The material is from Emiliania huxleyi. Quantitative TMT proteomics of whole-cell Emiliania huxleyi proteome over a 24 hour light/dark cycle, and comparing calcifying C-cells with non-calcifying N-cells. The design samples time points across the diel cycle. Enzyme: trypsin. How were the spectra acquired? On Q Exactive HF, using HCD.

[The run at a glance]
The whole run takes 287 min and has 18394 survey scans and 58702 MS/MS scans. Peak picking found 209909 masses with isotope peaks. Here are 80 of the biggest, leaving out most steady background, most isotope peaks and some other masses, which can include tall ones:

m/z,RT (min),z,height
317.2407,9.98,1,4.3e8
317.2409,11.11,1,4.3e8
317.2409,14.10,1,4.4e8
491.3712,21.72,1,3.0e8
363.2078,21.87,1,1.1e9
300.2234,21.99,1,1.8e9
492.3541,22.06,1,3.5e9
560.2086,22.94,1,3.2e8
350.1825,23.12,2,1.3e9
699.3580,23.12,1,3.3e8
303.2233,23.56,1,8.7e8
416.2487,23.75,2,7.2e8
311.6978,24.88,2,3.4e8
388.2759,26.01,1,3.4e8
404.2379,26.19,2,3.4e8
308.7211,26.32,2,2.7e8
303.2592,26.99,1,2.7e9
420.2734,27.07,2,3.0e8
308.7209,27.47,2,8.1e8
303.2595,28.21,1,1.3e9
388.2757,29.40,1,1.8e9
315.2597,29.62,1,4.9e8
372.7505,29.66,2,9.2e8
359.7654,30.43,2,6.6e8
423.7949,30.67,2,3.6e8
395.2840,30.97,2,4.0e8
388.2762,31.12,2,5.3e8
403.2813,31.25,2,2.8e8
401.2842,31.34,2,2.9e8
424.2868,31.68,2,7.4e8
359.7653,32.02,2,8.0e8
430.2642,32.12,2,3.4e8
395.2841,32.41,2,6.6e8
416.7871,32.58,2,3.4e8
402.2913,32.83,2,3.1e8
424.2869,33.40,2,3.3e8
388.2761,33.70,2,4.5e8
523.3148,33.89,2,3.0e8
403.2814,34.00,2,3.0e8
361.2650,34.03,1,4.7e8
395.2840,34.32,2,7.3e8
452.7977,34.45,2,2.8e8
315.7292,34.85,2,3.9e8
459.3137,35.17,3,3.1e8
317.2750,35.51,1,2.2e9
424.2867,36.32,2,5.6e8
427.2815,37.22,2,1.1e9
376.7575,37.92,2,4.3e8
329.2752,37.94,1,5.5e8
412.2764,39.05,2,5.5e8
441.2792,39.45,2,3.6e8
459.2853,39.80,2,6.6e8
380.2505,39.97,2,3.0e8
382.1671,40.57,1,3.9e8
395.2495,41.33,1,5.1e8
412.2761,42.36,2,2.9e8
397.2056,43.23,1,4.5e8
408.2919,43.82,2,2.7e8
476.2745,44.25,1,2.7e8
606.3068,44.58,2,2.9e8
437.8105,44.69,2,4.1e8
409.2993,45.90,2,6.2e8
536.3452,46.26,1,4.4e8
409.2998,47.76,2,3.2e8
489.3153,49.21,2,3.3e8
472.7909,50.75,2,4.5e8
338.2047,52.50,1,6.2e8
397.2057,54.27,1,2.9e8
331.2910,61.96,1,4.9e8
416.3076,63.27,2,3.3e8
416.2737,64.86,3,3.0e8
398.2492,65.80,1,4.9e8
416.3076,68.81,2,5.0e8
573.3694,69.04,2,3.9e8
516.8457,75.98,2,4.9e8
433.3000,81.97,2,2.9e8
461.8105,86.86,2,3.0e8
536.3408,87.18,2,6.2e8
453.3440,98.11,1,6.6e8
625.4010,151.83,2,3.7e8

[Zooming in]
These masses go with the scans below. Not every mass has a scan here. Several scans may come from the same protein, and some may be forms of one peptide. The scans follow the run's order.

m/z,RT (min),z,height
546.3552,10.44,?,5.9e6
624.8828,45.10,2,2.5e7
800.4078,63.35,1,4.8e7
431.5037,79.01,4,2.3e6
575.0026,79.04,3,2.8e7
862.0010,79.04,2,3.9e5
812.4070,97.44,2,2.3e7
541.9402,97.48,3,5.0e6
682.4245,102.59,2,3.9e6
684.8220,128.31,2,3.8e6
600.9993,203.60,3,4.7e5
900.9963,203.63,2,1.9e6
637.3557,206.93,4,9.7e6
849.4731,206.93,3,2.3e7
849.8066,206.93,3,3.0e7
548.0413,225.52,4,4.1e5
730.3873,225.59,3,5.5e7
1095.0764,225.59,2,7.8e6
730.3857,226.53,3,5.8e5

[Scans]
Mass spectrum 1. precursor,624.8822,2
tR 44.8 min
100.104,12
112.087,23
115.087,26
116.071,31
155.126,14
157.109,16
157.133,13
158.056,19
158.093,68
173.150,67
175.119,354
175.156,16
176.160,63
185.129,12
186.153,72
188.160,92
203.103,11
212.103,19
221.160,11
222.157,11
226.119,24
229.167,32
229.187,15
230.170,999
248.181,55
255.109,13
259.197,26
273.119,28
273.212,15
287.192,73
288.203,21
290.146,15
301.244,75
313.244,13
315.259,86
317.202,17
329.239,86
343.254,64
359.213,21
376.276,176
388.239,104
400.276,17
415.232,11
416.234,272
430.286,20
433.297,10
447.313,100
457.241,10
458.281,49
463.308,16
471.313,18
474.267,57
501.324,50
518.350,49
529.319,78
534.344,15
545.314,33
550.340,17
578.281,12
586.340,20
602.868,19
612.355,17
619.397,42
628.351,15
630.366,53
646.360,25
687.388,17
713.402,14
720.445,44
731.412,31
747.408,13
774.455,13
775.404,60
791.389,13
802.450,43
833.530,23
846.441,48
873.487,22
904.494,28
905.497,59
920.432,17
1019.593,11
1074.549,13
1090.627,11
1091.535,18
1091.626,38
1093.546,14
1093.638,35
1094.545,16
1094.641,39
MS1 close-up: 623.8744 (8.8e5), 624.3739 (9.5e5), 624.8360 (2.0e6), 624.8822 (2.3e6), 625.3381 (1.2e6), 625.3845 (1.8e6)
Explained peaks: 376.28 (y1) | 447.31 (y2) | 518.35 (y3) | 619.40 (y4) | 720.45 (y5) | 833.53 (y6) | 287.19 (b1) | 416.23 (b2) | 529.32 (b3) | 630.37 (b4) | 731.41 (b5) | 802.45 (b6) | 873.49 (b7) | 430.29 (y2-NH3) | 612.36 (b4-H2O) | 713.40 (b5-H2O) | 259.20 (a1) | 388.24 (a2) | 501.32 (a3) | 774.46 (a6) | 230.17 (cleaved tag)
Peptide call: (+229.16)-GEITTAAK(+229.16) (0.99)

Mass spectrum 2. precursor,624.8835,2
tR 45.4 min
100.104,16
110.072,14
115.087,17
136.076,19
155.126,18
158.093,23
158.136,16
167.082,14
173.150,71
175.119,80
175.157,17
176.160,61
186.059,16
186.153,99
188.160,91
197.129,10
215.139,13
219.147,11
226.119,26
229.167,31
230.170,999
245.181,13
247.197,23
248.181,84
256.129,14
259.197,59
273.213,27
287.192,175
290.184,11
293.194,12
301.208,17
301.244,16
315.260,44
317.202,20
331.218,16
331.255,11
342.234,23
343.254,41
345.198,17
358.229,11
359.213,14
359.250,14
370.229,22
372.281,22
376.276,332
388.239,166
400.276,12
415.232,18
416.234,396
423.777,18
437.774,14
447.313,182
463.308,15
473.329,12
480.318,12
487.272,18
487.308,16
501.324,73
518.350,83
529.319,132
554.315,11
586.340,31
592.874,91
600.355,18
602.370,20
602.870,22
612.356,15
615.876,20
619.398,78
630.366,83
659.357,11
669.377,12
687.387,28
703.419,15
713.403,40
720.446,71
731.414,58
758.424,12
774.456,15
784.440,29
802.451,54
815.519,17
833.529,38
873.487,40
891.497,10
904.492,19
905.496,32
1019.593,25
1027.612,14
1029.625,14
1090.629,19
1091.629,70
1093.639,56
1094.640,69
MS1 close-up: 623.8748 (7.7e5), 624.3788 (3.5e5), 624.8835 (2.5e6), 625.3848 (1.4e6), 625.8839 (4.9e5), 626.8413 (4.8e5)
The same precursor as scan 1. The peaks in common include that scan's b6, b7, y1, y2, y3, y4, y5 and y6.
Explained peaks: 376.28 (y1) | 447.31 (y2) | 518.35 (y3) | 619.40 (y4) | 720.45 (y5) | 833.53 (y6) | 287.19 (b1) | 416.23 (b2) | 529.32 (b3) | 630.37 (b4) | 731.41 (b5) | 802.45 (b6) | 873.49 (b7) | 359.25 (y1-NH3) | 602.37 (y4-NH3) | 703.42 (y5-NH3) | 815.52 (y6-H2O) | 612.36 (b4-H2O) | 713.40 (b5-H2O) | 784.44 (b6-H2O) | 259.20 (a1) | 388.24 (a2) | 501.32 (a3) | 774.46 (a6) | 615.88 (prec-H2O 2+) | 197.13 (int(IT-H2O)) | 215.14 (int(IT)) | 230.17 (cleaved tag)
Peptide call: (+229.16)-GEITTAAK(+229.16) (0.99)

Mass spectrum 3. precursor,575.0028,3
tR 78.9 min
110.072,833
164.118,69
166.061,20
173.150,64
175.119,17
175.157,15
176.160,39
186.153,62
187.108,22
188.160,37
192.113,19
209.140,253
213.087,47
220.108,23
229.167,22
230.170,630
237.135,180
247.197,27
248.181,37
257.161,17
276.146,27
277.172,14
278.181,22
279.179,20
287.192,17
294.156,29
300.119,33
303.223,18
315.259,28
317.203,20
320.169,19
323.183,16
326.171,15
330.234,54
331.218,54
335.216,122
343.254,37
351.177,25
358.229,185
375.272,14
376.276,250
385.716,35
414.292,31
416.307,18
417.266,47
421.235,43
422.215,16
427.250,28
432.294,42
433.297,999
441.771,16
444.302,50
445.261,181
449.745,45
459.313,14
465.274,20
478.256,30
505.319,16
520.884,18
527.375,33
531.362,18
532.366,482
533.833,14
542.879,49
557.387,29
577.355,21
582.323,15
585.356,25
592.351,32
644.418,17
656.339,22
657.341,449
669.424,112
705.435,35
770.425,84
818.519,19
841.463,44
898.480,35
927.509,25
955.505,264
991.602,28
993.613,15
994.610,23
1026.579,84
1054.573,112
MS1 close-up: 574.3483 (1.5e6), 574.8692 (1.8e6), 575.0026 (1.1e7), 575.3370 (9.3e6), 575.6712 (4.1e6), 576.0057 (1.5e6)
Explained peaks: 376.28 (y1) | 433.30 (y2) | 532.37 (y3) | 669.42 (y4) | 335.22 (y4 2+) | 441.77 (y7 2+) | 533.83 (y9 2+) | 358.23 (b1) | 445.26 (b2) | 657.34 (b4) | 770.43 (b5) | 841.46 (b6) | 898.48 (b7) | 955.51 (b8) | 1054.57 (b9) | 427.25 (b2-H2O) | 330.23 (a1) | 417.27 (a2) | 927.51 (a8) | 1026.58 (a9) | 209.14 (int(VH-CO)) | 213.09 (int(PD)) | 237.14 (int(VH)) | 294.16 (int(GVH)) | 300.12 (int(SPD)) | 326.17 (int(PDI)) | 351.18 (int(GGVH)) | 110.07 (imm. H) | 230.17 (cleaved tag)
Peptide call: (+229.16)-QSPDIAGGVHVGK(+229.16) (0.99)

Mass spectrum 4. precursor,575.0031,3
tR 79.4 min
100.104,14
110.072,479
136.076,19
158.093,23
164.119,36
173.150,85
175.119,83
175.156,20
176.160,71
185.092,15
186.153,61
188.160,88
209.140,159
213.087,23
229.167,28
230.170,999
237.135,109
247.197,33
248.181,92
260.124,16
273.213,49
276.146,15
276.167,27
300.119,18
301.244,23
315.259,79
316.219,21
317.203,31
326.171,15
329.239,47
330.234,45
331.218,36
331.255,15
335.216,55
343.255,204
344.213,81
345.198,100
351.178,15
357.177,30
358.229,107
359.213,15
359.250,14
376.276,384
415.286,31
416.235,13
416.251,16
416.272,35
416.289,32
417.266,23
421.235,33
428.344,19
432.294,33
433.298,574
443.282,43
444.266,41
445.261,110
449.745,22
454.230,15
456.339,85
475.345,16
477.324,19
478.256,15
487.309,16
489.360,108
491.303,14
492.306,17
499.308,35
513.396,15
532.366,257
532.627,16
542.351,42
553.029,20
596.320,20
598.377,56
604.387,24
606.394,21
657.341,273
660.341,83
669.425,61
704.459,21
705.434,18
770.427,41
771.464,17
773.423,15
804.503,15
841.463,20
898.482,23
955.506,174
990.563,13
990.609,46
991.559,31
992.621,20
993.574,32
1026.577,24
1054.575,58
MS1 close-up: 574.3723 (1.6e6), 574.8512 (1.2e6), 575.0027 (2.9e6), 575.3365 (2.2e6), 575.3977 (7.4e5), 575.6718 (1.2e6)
Same precursor as scan 3. Shared peaks include scan 3's b7, b8, b9, y1, y2, y3, y4 and y4 2+.
Explained peaks: 376.28 (y1) | 433.30 (y2) | 532.37 (y3) | 669.43 (y4) | 335.22 (y4 2+) | 358.23 (b1) | 445.26 (b2) | 657.34 (b4) | 770.43 (b5) | 841.46 (b6) | 898.48 (b7) | 955.51 (b8) | 1054.58 (b9) | 596.32 (b10 2+) | 359.25 (y1-NH3) | 415.29 (y2-H2O) | 416.27 (y2-NH3) | 330.23 (a1) | 417.27 (a2) | 1026.58 (a9) | 185.09 (int(SP)) | 209.14 (int(VH-CO)) | 213.09 (int(PD)) | 237.14 (int(VH)) | 300.12 (int(SPD)) | 326.17 (int(PDI)) | 351.18 (int(GGVH)) | 357.18 (int(DIAG)) | 454.23 (int(PDIAG)) | 110.07 (imm. H) | 230.17 (cleaved tag)
Peptide call: (+229.16)-QSPDIAGGVHVGK(+229.16) (0.99)

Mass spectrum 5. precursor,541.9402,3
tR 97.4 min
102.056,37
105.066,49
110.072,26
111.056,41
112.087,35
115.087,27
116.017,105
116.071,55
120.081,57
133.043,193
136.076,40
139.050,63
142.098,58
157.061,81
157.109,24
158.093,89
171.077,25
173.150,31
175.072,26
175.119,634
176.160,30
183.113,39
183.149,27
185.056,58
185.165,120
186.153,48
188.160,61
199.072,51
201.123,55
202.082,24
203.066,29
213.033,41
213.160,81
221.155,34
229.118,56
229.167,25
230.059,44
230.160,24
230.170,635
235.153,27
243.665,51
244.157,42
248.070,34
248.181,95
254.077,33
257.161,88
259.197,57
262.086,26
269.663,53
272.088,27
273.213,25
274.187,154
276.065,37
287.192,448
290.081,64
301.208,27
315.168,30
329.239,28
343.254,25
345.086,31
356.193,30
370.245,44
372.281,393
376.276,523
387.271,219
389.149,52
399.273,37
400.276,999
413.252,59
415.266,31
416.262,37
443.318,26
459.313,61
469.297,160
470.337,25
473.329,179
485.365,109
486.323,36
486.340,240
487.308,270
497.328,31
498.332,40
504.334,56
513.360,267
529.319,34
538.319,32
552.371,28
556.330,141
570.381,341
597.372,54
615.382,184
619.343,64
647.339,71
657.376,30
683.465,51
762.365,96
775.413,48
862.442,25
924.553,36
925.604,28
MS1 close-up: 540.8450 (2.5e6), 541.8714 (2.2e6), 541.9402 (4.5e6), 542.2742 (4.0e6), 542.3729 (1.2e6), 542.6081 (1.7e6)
Explained peaks: 175.12 (y1) | 274.19 (y2) | 387.27 (y3) | 486.34 (y4) | 615.38 (y5) | 775.41 (y6) | 862.44 (y7) | 287.19 (b1) | 400.28 (b2) | 487.31 (b3) | 647.34 (b4) | 762.37 (b5) | 157.11 (y1-H2O) | 158.09 (y1-NH3) | 257.16 (y2-NH3) | 370.25 (y3-NH3) | 597.37 (y5-H2O) | 469.30 (b3-H2O) | 259.20 (a1) | 372.28 (a2) | 459.31 (a3) | 619.34 (a4) | 175.07 (int(DS-CO)) | 183.11 (int(LS-H2O)) | 185.06 (int(DS-H2O)) | 185.17 (int(VL-CO)) | 201.12 (int(LS)) | 203.07 (int(DS)) | 213.16 (int(VL)) | 229.12 (int(EV)) | 230.06 (int(SC(+57.02)-H2O)) | 248.07 (int(SC(+57.02))) | 262.09 (int(C(+57.02)E-CO)) | 276.07 (int(C(+57.02)D)) | 290.08 (int(C(+57.02)E)) | 389.15 (int(C(+57.02)EV)) | 102.06 (imm. E) | 112.09 (imm. R-NH3) | 133.04 (imm. C(cam)) | 230.17 (cleaved tag)
Peptide call: (+229.16)-GLSC(+57.02)DSC(+57.02)EVLVR (0.99)

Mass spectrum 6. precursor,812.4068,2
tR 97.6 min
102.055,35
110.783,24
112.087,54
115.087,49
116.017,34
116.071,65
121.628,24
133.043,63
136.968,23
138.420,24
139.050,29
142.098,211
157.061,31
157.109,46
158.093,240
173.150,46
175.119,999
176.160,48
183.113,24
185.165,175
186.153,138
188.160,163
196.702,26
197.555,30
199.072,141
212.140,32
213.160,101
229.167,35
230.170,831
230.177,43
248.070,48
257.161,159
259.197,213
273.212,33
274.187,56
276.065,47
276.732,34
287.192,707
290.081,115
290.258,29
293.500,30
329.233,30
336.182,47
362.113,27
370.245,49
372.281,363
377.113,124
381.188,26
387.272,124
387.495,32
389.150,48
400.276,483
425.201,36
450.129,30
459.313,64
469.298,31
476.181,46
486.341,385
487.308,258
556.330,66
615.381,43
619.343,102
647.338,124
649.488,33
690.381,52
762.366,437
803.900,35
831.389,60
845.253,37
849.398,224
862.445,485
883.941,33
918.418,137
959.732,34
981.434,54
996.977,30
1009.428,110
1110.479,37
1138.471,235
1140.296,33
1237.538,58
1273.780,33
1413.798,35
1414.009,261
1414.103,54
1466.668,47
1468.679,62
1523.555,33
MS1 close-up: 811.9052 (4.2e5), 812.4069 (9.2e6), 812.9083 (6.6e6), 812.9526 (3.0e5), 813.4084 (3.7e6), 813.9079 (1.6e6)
Same neutral mass as scan 5, in a different charge state and at about the same time. Shared peaks include that scan's b4, b5, y1, y2, y3, y4, y5 and y7.
Explained peaks: 175.12 (y1) | 274.19 (y2) | 387.27 (y3) | 486.34 (y4) | 615.38 (y5) | 862.45 (y7) | 287.19 (b1) | 400.28 (b2) | 487.31 (b3) | 647.34 (b4) | 762.37 (b5) | 849.40 (b6) | 1009.43 (b7) | 1138.47 (b8) | 1237.54 (b9) | 157.11 (y1-H2O) | 158.09 (y1-NH3) | 257.16 (y2-NH3) | 370.25 (y3-NH3) | 469.30 (b3-H2O) | 831.39 (b6-H2O) | 259.20 (a1) | 372.28 (a2) | 459.31 (a3) | 619.34 (a4) | 981.43 (a7) | 1110.48 (a8) | 185.17 (int(VL-CO)) | 213.16 (int(VL)) | 248.07 (int(SC(+57.02))) | 276.07 (int(C(+57.02)D)) | 290.08 (int(C(+57.02)E)) | 377.11 (int(SC(+57.02)E)) | 389.15 (int(C(+57.02)EV)) | 450.13 (int(SC(+57.02)DS)) | 476.18 (int(LSC(+57.02)D)) | 102.06 (imm. E) | 112.09 (imm. R-NH3) | 133.04 (imm. C(cam)) | 230.17 (cleaved tag)
Peptide call: (+229.16)-GLSC(+57.02)DSC(+57.02)EVLVR (0.99)

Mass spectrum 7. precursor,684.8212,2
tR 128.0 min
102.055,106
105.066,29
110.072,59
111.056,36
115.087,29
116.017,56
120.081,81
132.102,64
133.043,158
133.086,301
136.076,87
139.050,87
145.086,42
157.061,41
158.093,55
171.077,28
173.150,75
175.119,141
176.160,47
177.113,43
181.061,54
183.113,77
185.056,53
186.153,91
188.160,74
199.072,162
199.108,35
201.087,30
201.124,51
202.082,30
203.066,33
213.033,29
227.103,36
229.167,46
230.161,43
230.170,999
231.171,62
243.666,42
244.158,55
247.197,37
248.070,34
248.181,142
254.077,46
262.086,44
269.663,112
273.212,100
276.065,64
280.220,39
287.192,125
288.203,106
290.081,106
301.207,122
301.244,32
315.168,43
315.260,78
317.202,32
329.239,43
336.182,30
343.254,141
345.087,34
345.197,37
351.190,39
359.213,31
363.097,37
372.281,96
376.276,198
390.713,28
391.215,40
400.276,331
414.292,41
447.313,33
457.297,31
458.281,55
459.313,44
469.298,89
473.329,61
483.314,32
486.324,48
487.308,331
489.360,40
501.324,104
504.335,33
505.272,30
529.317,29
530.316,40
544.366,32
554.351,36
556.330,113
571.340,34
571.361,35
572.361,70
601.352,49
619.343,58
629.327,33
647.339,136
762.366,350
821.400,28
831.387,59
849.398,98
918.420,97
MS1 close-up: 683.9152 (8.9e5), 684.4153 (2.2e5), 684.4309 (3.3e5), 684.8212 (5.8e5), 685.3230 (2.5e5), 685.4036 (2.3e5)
Relative to scan 5, the neutral mass is about 255.17 Da lighter. Recurring here: scan 5's b1, b2, b3, b4 and b5. Shifted by that mass: scan 5's y3 to 132.10 (y1 here), y4 to 231.17 (y2 here).
Explained peaks: 132.10 (y1) | 231.17 (y2) | 287.19 (b1) | 400.28 (b2) | 487.31 (b3) | 647.34 (b4) | 762.37 (b5) | 849.40 (b6) | 469.30 (b3-H2O) | 629.33 (b4-H2O) | 831.39 (b6-H2O) | 372.28 (a2) | 459.31 (a3) | 619.34 (a4) | 821.40 (a6) | 345.09 (int(SC(+57.02)D-H2O)) | 363.10 (int(SC(+57.02)D)) | 102.06 (imm. E) | 133.04 (imm. C(cam)) | 230.17 (cleaved tag)
Peptide call: (+229.16)-GLSC(+57.02)DSC(+57.02)EVL (0.99)

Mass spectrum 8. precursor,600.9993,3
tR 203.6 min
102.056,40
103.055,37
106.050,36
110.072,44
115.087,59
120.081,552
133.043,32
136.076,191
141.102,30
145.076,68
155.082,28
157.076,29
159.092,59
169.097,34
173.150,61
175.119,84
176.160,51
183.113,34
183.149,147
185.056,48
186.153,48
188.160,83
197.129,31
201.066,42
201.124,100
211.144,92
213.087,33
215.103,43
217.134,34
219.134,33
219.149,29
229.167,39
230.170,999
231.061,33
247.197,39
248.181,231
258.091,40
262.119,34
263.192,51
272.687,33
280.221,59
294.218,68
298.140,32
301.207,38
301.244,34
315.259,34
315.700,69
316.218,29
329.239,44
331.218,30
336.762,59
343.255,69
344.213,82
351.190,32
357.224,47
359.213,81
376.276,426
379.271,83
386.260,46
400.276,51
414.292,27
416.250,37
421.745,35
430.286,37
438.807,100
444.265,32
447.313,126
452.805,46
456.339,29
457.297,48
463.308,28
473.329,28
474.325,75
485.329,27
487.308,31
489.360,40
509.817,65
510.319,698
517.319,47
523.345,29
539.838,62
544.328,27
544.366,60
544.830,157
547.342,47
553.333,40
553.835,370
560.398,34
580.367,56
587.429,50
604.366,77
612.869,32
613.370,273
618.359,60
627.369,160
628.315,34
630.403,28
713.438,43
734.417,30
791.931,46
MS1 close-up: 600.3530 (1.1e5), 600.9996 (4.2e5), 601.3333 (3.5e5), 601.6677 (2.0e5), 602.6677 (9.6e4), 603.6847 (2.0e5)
Explained peaks: 106.05 (y1) | 219.13 (y2) | 587.43 (b1) | 294.22 (b1 2+) | 379.27 (b3 2+) | 452.81 (b4 2+) | 510.32 (b5 2+) | 553.84 (b6 2+) | 627.37 (b7 2+) | 734.42 (b9 2+) | 791.93 (b10 2+) | 201.12 (y2-H2O) | 544.83 (b6-H2O 2+) | 618.36 (b7-H2O 2+) | 120.08 (imm. F) | 230.17 (cleaved tag)
Peptide call: (+229.16)-K(+229.16)IGFDSFVDDLS (0.99)

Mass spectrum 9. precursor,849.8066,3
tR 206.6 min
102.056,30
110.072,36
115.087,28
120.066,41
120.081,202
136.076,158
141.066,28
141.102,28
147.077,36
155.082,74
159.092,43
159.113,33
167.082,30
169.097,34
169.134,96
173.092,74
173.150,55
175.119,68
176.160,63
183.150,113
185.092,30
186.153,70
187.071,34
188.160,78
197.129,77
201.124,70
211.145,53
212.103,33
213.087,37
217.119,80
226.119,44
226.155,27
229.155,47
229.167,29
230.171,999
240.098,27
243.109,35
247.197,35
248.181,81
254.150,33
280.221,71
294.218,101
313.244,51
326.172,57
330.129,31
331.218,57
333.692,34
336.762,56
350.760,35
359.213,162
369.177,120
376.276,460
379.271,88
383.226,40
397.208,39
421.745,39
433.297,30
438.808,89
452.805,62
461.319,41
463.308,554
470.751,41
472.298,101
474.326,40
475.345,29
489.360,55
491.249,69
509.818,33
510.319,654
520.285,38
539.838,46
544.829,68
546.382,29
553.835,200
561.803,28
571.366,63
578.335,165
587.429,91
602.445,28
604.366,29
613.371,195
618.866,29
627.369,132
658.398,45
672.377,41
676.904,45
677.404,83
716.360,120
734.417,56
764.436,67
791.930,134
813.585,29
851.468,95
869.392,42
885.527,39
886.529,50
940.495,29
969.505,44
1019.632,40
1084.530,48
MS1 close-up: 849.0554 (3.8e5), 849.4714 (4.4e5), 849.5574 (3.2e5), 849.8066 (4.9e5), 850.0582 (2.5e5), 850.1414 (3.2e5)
Explained peaks: 376.28 (y1) | 463.31 (y2) | 578.34 (y3) | 677.40 (y4) | 764.44 (y5) | 851.47 (y6) | 587.43 (b1) | 294.22 (b1 2+) | 350.76 (b2 2+) | 379.27 (b3 2+) | 452.81 (b4 2+) | 1019.63 (b5) | 510.32 (b5 2+) | 553.84 (b6 2+) | 627.37 (b7 2+) | 676.90 (b8 2+) | 734.42 (b9 2+) | 791.93 (b10 2+) | 544.83 (b6-H2O 2+) | 330.13 (int(VDD)) | 120.08 (imm. F) | 230.17 (cleaved tag)
Peptide call: (+229.16)-K(+229.16)IGFDSFVDDLSSVDSK(+229.16) at M+1 (0.99)

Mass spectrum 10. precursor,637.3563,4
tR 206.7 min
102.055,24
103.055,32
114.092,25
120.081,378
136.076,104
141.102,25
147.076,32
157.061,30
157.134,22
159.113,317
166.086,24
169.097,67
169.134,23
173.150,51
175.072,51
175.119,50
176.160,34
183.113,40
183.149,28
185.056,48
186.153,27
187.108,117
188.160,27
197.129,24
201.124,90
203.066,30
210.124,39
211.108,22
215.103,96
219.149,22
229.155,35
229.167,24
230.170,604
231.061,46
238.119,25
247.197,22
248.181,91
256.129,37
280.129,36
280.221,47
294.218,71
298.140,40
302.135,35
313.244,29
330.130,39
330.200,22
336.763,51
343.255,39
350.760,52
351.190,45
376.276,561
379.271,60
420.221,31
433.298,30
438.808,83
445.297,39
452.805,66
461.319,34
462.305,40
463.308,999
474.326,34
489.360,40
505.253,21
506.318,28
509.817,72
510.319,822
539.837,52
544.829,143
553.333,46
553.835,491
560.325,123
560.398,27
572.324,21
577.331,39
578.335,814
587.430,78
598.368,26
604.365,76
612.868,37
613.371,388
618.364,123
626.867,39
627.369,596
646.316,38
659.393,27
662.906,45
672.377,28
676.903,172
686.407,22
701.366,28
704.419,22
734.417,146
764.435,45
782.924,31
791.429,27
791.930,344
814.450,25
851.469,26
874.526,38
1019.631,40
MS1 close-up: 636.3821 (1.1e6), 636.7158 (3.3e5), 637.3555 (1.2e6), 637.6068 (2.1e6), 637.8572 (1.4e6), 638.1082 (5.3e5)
Relative to scan 8, the neutral mass is about 745.42 Da heavier. The peaks in common include that scan's b1 2+, b3 2+, b4 2+, b5 2+, b6 2+, b7 2+, b9 2+ and b10 2+. Shifted by that mass: that scan's y1 to 851.47 (y6 here).
Explained peaks: 376.28 (y1) | 463.31 (y2) | 578.34 (y3) | 764.44 (y5) | 851.47 (y6) | 587.43 (b1) | 294.22 (b1 2+) | 350.76 (b2 2+) | 379.27 (b3 2+) | 452.81 (b4 2+) | 1019.63 (b5) | 510.32 (b5 2+) | 553.84 (b6 2+) | 627.37 (b7 2+) | 676.90 (b8 2+) | 734.42 (b9 2+) | 791.93 (b10 2+) | 445.30 (y2-H2O) | 560.33 (y3-H2O) | 659.39 (y4-H2O) | 330.20 (y4-H2O 2+) | 544.83 (b6-H2O 2+) | 618.36 (b7-H2O 2+) | 782.92 (b10-H2O 2+) | 147.08 (int(SS-CO)) | 157.06 (int(SS-H2O)) | 159.11 (int(SV-CO)) | 169.10 (int(SV-H2O)) | 175.07 (int(SS)) | 183.11 (int(LS-H2O)) | 185.06 (int(DS-H2O)) | 187.11 (int(SV)) | 201.12 (int(LS)) | 203.07 (int(DS)) | 215.10 (int(VD)) | 231.06 (int(DD)) | 302.14 (int(SVD)) | 330.13 (int(VDD)) | 120.08 (imm. F) | 230.17 (cleaved tag)
Peptide call: (+229.16)-K(+229.16)IGFDSFVDDLSSVDSK(+229.16) (0.99)
Probable co-eluting peptide: (+229.16)-LYPTIGLLYPEGTSR (3+), giving 175.12 (y1) | 420.22 (y4) | 506.32 (b2) | 646.32 (y6) | 704.42 (b4) | 874.53 (b6)

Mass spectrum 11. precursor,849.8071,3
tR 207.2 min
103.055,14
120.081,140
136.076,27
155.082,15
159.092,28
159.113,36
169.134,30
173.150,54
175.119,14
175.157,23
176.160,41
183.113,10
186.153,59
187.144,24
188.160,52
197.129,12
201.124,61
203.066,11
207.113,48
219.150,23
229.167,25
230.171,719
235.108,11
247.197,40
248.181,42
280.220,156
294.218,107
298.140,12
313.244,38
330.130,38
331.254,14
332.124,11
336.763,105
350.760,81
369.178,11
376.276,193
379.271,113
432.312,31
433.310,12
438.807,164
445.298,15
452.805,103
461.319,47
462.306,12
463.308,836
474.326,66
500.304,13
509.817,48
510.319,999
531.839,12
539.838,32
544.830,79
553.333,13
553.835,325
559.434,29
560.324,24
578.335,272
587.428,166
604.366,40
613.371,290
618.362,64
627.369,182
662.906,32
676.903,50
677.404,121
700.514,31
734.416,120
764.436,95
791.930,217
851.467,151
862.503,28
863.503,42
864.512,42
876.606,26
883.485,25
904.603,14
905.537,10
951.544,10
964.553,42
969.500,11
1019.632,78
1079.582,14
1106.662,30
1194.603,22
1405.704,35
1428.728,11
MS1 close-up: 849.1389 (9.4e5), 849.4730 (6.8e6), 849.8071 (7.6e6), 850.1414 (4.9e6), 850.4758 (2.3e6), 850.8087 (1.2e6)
Explained peaks: 376.28 (y1) | 463.31 (y2) | 578.34 (y3) | 677.40 (y4) | 764.44 (y5) | 851.47 (y6) | 964.55 (y7) | 1079.58 (y8) | 1194.60 (y9) | 587.43 (b1) | 294.22 (b1 2+) | 700.51 (b2) | 350.76 (b2 2+) | 379.27 (b3 2+) | 904.60 (b4) | 452.81 (b4 2+) | 1019.63 (b5) | 510.32 (b5 2+) | 1106.66 (b6) | 553.84 (b6 2+) | 627.37 (b7 2+) | 676.90 (b8 2+) | 734.42 (b9 2+) | 791.93 (b10 2+) | 445.30 (y2-H2O) | 560.32 (y3-H2O) | 544.83 (b6-H2O 2+) | 618.36 (b7-H2O 2+) | 559.43 (a1) | 876.61 (a4) | 183.11 (int(LS-H2O)) | 201.12 (int(LS)) | 203.07 (int(DS)) | 207.11 (int(SF-CO)) | 235.11 (int(SF)) | 330.13 (int(VDD)) | 120.08 (imm. F) | 230.17 (cleaved tag)
Peptide call: (+229.16)-K(+229.16)IGFDSFVDDLSSVDSK(+229.16) at M+1 (0.99)

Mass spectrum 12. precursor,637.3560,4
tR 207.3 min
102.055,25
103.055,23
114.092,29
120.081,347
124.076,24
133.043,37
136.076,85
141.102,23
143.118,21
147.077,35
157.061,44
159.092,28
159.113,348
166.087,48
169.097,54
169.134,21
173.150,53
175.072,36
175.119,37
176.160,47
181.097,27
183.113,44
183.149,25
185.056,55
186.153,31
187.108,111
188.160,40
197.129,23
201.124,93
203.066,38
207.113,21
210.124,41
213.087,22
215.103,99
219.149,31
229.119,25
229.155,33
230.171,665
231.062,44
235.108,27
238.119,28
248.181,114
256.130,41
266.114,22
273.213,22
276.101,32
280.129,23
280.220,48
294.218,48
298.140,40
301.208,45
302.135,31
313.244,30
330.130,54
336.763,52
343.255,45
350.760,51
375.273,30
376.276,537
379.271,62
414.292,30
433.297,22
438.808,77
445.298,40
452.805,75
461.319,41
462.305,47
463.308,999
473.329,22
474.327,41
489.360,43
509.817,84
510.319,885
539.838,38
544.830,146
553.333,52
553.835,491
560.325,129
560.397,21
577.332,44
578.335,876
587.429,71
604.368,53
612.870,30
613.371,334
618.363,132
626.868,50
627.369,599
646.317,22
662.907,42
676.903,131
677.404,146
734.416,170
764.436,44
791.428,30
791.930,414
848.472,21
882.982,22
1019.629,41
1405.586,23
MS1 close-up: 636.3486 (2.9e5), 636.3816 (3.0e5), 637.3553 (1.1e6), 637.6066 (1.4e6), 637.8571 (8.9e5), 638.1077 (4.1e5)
The same precursor as scan 10. The peaks in common include scan 10's b7 2+, b8 2+, b9 2+, b10 2+, y1, y2, y3 and y5.
Explained peaks: 376.28 (y1) | 463.31 (y2) | 578.34 (y3) | 677.40 (y4) | 764.44 (y5) | 587.43 (b1) | 294.22 (b1 2+) | 350.76 (b2 2+) | 379.27 (b3 2+) | 452.81 (b4 2+) | 1019.63 (b5) | 510.32 (b5 2+) | 553.84 (b6 2+) | 627.37 (b7 2+) | 676.90 (b8 2+) | 734.42 (b9 2+) | 791.93 (b10 2+) | 848.47 (b11 2+) | 445.30 (y2-H2O) | 560.33 (y3-H2O) | 544.83 (b6-H2O 2+) | 618.36 (b7-H2O 2+) | 882.98 (b12-H2O 2+) | 147.08 (int(SS-CO)) | 157.06 (int(SS-H2O)) | 159.11 (int(SV-CO)) | 169.10 (int(SV-H2O)) | 175.07 (int(SS)) | 183.11 (int(LS-H2O)) | 185.06 (int(DS-H2O)) | 187.11 (int(SV)) | 201.12 (int(LS)) | 203.07 (int(DS)) | 207.11 (int(SF-CO)) | 215.10 (int(VD)) | 229.12 (int(DL)) | 231.06 (int(DD)) | 235.11 (int(SF)) | 302.14 (int(SVD)) | 330.13 (int(VDD)) | 120.08 (imm. F) | 230.17 (cleaved tag)
Peptide call: (+229.16)-K(+229.16)IGFDSFVDDLSSVDSK(+229.16) (0.99)

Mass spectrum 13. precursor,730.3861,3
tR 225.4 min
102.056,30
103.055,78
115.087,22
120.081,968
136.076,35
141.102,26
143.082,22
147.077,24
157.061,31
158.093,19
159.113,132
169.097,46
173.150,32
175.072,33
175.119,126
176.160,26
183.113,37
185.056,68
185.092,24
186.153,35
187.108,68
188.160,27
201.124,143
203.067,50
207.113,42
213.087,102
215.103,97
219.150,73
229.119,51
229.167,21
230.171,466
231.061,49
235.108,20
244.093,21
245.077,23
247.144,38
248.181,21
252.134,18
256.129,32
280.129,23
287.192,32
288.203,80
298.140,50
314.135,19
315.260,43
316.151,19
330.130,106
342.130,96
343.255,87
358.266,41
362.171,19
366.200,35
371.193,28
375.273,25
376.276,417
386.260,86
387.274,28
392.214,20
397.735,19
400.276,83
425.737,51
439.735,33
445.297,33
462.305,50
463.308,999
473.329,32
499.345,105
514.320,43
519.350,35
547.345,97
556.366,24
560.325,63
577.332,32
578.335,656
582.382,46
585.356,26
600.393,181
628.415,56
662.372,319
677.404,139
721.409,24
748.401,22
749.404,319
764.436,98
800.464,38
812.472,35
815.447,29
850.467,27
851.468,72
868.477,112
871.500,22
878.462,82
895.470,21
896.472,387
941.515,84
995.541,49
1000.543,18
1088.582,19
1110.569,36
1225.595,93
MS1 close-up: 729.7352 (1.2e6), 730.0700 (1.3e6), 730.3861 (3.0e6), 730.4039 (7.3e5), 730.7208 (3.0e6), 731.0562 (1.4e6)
Against scan 12, this peptide measures about 357.26 Da lighter. Recurring here: scan 12's y1, y2, y3, y4 and y5. Moved by the same mass: scan 12's b5 to 662.37 (b4 here).
Explained peaks: 376.28 (y1) | 463.31 (y2) | 578.34 (y3) | 677.40 (y4) | 764.44 (y5) | 851.47 (y6) | 343.26 (b1) | 400.28 (b2) | 547.35 (b3) | 662.37 (b4) | 749.40 (b5) | 896.47 (b6) | 995.54 (b7) | 1110.57 (b8) | 1225.60 (b9) | 358.27 (y1-H2O) | 445.30 (y2-H2O) | 560.33 (y3-H2O) | 878.46 (b6-H2O) | 315.26 (a1) | 519.35 (a3) | 721.41 (a5) | 868.48 (a6) | 147.08 (int(SS-CO)) | 157.06 (int(SS-H2O)) | 159.11 (int(SV-CO)) | 169.10 (int(SV-H2O)) | 175.07 (int(SS)) | 183.11 (int(LS-H2O)) | 185.06 (int(DS-H2O)) | 187.11 (int(SV)) | 201.12 (int(LS)) | 203.07 (int(DS)) | 207.11 (int(SF-CO)) | 215.10 (int(VD)) | 219.15 (int(FV-CO)) | 229.12 (int(DL)) | 231.06 (int(DD)) | 235.11 (int(SF)) | 247.14 (int(FV)) | 298.14 (int(DLS-H2O)) | 316.15 (int(DLS)) | 330.13 (int(VDD)) | 362.17 (int(FVD)) | 120.08 (imm. F) | 230.17 (cleaved tag)
Peptide call: (+229.16)-IGFDSFVDDLSSVDSK(+229.16) (0.99)

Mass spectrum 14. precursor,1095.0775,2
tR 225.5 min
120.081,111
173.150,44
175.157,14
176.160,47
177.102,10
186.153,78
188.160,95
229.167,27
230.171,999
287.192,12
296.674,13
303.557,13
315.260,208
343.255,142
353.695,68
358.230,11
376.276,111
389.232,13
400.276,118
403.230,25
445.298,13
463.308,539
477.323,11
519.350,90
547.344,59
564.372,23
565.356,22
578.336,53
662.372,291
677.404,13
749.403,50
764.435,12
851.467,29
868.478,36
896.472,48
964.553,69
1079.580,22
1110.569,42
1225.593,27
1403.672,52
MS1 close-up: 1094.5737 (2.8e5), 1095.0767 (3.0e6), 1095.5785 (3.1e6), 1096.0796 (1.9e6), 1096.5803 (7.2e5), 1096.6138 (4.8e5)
The same neutral mass as scan 13, in a different charge state and at about the same time. Recurring here: scan 13's b8, b9, y1, y2, y3, y4, y5 and y6.
Explained peaks: 376.28 (y1) | 463.31 (y2) | 578.34 (y3) | 677.40 (y4) | 764.44 (y5) | 851.47 (y6) | 964.55 (y7) | 1079.58 (y8) | 343.26 (b1) | 400.28 (b2) | 547.34 (b3) | 662.37 (b4) | 749.40 (b5) | 896.47 (b6) | 1110.57 (b8) | 1225.59 (b9) | 445.30 (y2-H2O) | 315.26 (a1) | 519.35 (a3) | 868.48 (a6) | 120.08 (imm. F) | 230.17 (cleaved tag)
Peptide call: (+229.16)-IGFDSFVDDLSSVDSK(+229.16) (0.99)

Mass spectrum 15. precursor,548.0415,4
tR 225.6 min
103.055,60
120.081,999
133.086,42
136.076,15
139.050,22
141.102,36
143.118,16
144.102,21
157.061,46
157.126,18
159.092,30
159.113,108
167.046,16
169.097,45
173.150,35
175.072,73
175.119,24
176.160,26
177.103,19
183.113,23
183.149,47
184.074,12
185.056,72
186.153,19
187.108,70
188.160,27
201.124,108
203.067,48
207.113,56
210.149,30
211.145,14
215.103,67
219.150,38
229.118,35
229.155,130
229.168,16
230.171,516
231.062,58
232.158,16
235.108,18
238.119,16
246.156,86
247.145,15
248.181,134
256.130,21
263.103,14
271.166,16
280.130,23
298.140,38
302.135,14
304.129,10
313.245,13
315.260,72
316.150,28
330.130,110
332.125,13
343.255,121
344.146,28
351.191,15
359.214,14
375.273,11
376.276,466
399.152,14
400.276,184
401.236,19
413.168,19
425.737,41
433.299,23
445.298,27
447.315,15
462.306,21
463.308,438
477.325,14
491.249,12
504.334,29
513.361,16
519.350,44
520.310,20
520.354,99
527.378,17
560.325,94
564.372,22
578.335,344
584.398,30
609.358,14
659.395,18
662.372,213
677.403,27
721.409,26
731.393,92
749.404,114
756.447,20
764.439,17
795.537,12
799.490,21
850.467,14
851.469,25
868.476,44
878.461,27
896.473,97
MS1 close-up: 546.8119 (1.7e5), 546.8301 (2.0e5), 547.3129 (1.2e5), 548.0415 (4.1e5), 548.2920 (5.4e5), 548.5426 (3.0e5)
The same neutral mass as scan 13, at another charge and at about the same time. The peaks in common include scan 13's b5, b6, y1, y2, y3, y4, y5 and y6.
Explained peaks: 376.28 (y1) | 463.31 (y2) | 232.16 (y2 2+) | 578.34 (y3) | 677.40 (y4) | 764.44 (y5) | 851.47 (y6) | 343.26 (b1) | 400.28 (b2) | 662.37 (b4) | 749.40 (b5) | 896.47 (b6) | 445.30 (y2-H2O) | 560.33 (y3-H2O) | 659.40 (y4-H2O) | 731.39 (b5-H2O) | 878.46 (b6-H2O) | 315.26 (a1) | 519.35 (a3) | 721.41 (a5) | 868.48 (a6) | 157.06 (int(SS-H2O)) | 159.11 (int(SV-CO)) | 169.10 (int(SV-H2O)) | 175.07 (int(SS)) | 183.11 (int(LS-H2O)) | 185.06 (int(DS-H2O)) | 187.11 (int(SV)) | 201.12 (int(LS)) | 203.07 (int(DS)) | 207.11 (int(SF-CO)) | 215.10 (int(VD)) | 219.15 (int(FV-CO)) | 229.12 (int(DL)) | 231.06 (int(DD)) | 235.11 (int(SF)) | 247.15 (int(FV)) | 263.10 (int(FD)) | 298.14 (int(DLS-H2O)) | 302.14 (int(SVD)) | 316.15 (int(DLS)) | 330.13 (int(VDD)) | 344.15 (int(DDL)) | 120.08 (imm. F) | 230.17 (cleaved tag)
Peptide call: (+229.16)-IGFDSFVDDLSSVDSK(+229.16) (0.99)

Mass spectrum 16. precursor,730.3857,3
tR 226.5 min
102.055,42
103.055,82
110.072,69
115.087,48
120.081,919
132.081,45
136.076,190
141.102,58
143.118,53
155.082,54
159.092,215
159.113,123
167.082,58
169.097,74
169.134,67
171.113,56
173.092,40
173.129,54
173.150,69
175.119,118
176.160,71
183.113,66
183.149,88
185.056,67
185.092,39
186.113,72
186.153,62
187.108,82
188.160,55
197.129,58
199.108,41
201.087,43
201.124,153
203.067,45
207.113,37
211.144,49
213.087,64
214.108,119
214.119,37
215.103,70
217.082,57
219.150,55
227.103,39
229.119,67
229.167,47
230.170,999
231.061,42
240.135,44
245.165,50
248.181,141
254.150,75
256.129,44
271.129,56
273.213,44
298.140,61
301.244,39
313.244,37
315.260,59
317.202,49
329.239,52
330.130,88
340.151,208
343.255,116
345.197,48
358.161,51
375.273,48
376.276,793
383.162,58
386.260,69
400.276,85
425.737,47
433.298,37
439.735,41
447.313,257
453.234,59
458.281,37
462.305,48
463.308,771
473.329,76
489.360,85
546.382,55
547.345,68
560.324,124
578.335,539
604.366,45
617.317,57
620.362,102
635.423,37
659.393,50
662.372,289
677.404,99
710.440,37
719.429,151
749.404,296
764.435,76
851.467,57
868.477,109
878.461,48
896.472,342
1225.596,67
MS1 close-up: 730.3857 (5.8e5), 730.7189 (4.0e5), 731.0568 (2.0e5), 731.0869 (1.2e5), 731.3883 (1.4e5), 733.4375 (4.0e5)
The same precursor as scan 13. The peaks in common include scan 13's b6, b9, y1, y2, y3, y4, y5 and y6.
Explained peaks: 376.28 (y1) | 463.31 (y2) | 578.34 (y3) | 677.40 (y4) | 764.44 (y5) | 851.47 (y6) | 343.26 (b1) | 400.28 (b2) | 547.35 (b3) | 662.37 (b4) | 749.40 (b5) | 896.47 (b6) | 1225.60 (b9) | 560.32 (y3-H2O) | 659.39 (y4-H2O) | 878.46 (b6-H2O) | 315.26 (a1) | 868.48 (a6) | 159.11 (int(SV-CO)) | 169.10 (int(SV-H2O)) | 173.13 (int(LS-CO)) | 183.11 (int(LS-H2O)) | 185.06 (int(DS-H2O)) | 187.11 (int(SV)) | 201.12 (int(LS)) | 203.07 (int(DS)) | 215.10 (int(VD)) | 229.12 (int(DL)) | 231.06 (int(DD)) | 330.13 (int(VDD)) | 120.08 (imm. F) | 230.17 (cleaved tag)
Peptide call: (+229.16)-IGFDSFVDDLSSVDSK(+229.16) (0.99)

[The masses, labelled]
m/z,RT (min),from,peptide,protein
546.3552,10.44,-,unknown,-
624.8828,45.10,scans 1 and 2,(+229.16)-GEITTAAK(+229.16),methionine adenosyltransferase (A0A7S3RWI7)
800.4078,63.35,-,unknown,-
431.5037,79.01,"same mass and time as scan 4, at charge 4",(+229.16)-QSPDIAGGVHVGK(+229.16),methionine adenosyltransferase (A0A7S3RWI7)
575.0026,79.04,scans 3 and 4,(+229.16)-QSPDIAGGVHVGK(+229.16),methionine adenosyltransferase (A0A7S3RWI7)
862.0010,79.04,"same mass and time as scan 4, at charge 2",(+229.16)-QSPDIAGGVHVGK(+229.16),methionine adenosyltransferase (A0A7S3RWI7)
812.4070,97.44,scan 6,(+229.16)-GLSC(+57.02)DSC(+57.02)EVLVR,methionine adenosyltransferase (A0A7S3RWI7)
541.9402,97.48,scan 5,(+229.16)-GLSC(+57.02)DSC(+57.02)EVLVR,methionine adenosyltransferase (A0A7S3RWI7)
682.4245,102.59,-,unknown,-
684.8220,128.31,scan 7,(+229.16)-GLSC(+57.02)DSC(+57.02)EVL,methionine adenosyltransferase (A0A7S3RWI7)
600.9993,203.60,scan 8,(+229.16)-K(+229.16)IGFDSFVDDLS,methionine adenosyltransferase (A0A7S3RWI7)
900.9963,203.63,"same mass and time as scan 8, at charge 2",(+229.16)-K(+229.16)IGFDSFVDDLS,methionine adenosyltransferase (A0A7S3RWI7)
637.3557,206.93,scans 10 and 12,(+229.16)-K(+229.16)IGFDSFVDDLSSVDSK(+229.16),methionine adenosyltransferase (A0A7S3RWI7)
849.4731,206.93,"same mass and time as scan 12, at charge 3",(+229.16)-K(+229.16)IGFDSFVDDLSSVDSK(+229.16),methionine adenosyltransferase (A0A7S3RWI7)
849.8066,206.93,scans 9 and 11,(+229.16)-K(+229.16)IGFDSFVDDLSSVDSK(+229.16) at M+1,methionine adenosyltransferase (A0A7S3RWI7)
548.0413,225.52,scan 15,(+229.16)-IGFDSFVDDLSSVDSK(+229.16),methionine adenosyltransferase (A0A7S3RWI7)
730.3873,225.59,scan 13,(+229.16)-IGFDSFVDDLSSVDSK(+229.16),methionine adenosyltransferase (A0A7S3RWI7)
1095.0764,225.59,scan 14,(+229.16)-IGFDSFVDDLSSVDSK(+229.16),methionine adenosyltransferase (A0A7S3RWI7)
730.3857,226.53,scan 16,(+229.16)-IGFDSFVDDLSSVDSK(+229.16),methionine adenosyltransferase (A0A7S3RWI7)

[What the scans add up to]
- Scans 1, 2, 3, 4, 5, 6, 7, 8, 9, 10, 11, 12, 13, 14, 15 and 16: 7 peptides of methionine adenosyltransferase (EHUX00137_LOCUS9428, A0A7S3RWI7). These scans cover residues 86-93, 106-134 and 138-150 of its 493 residues.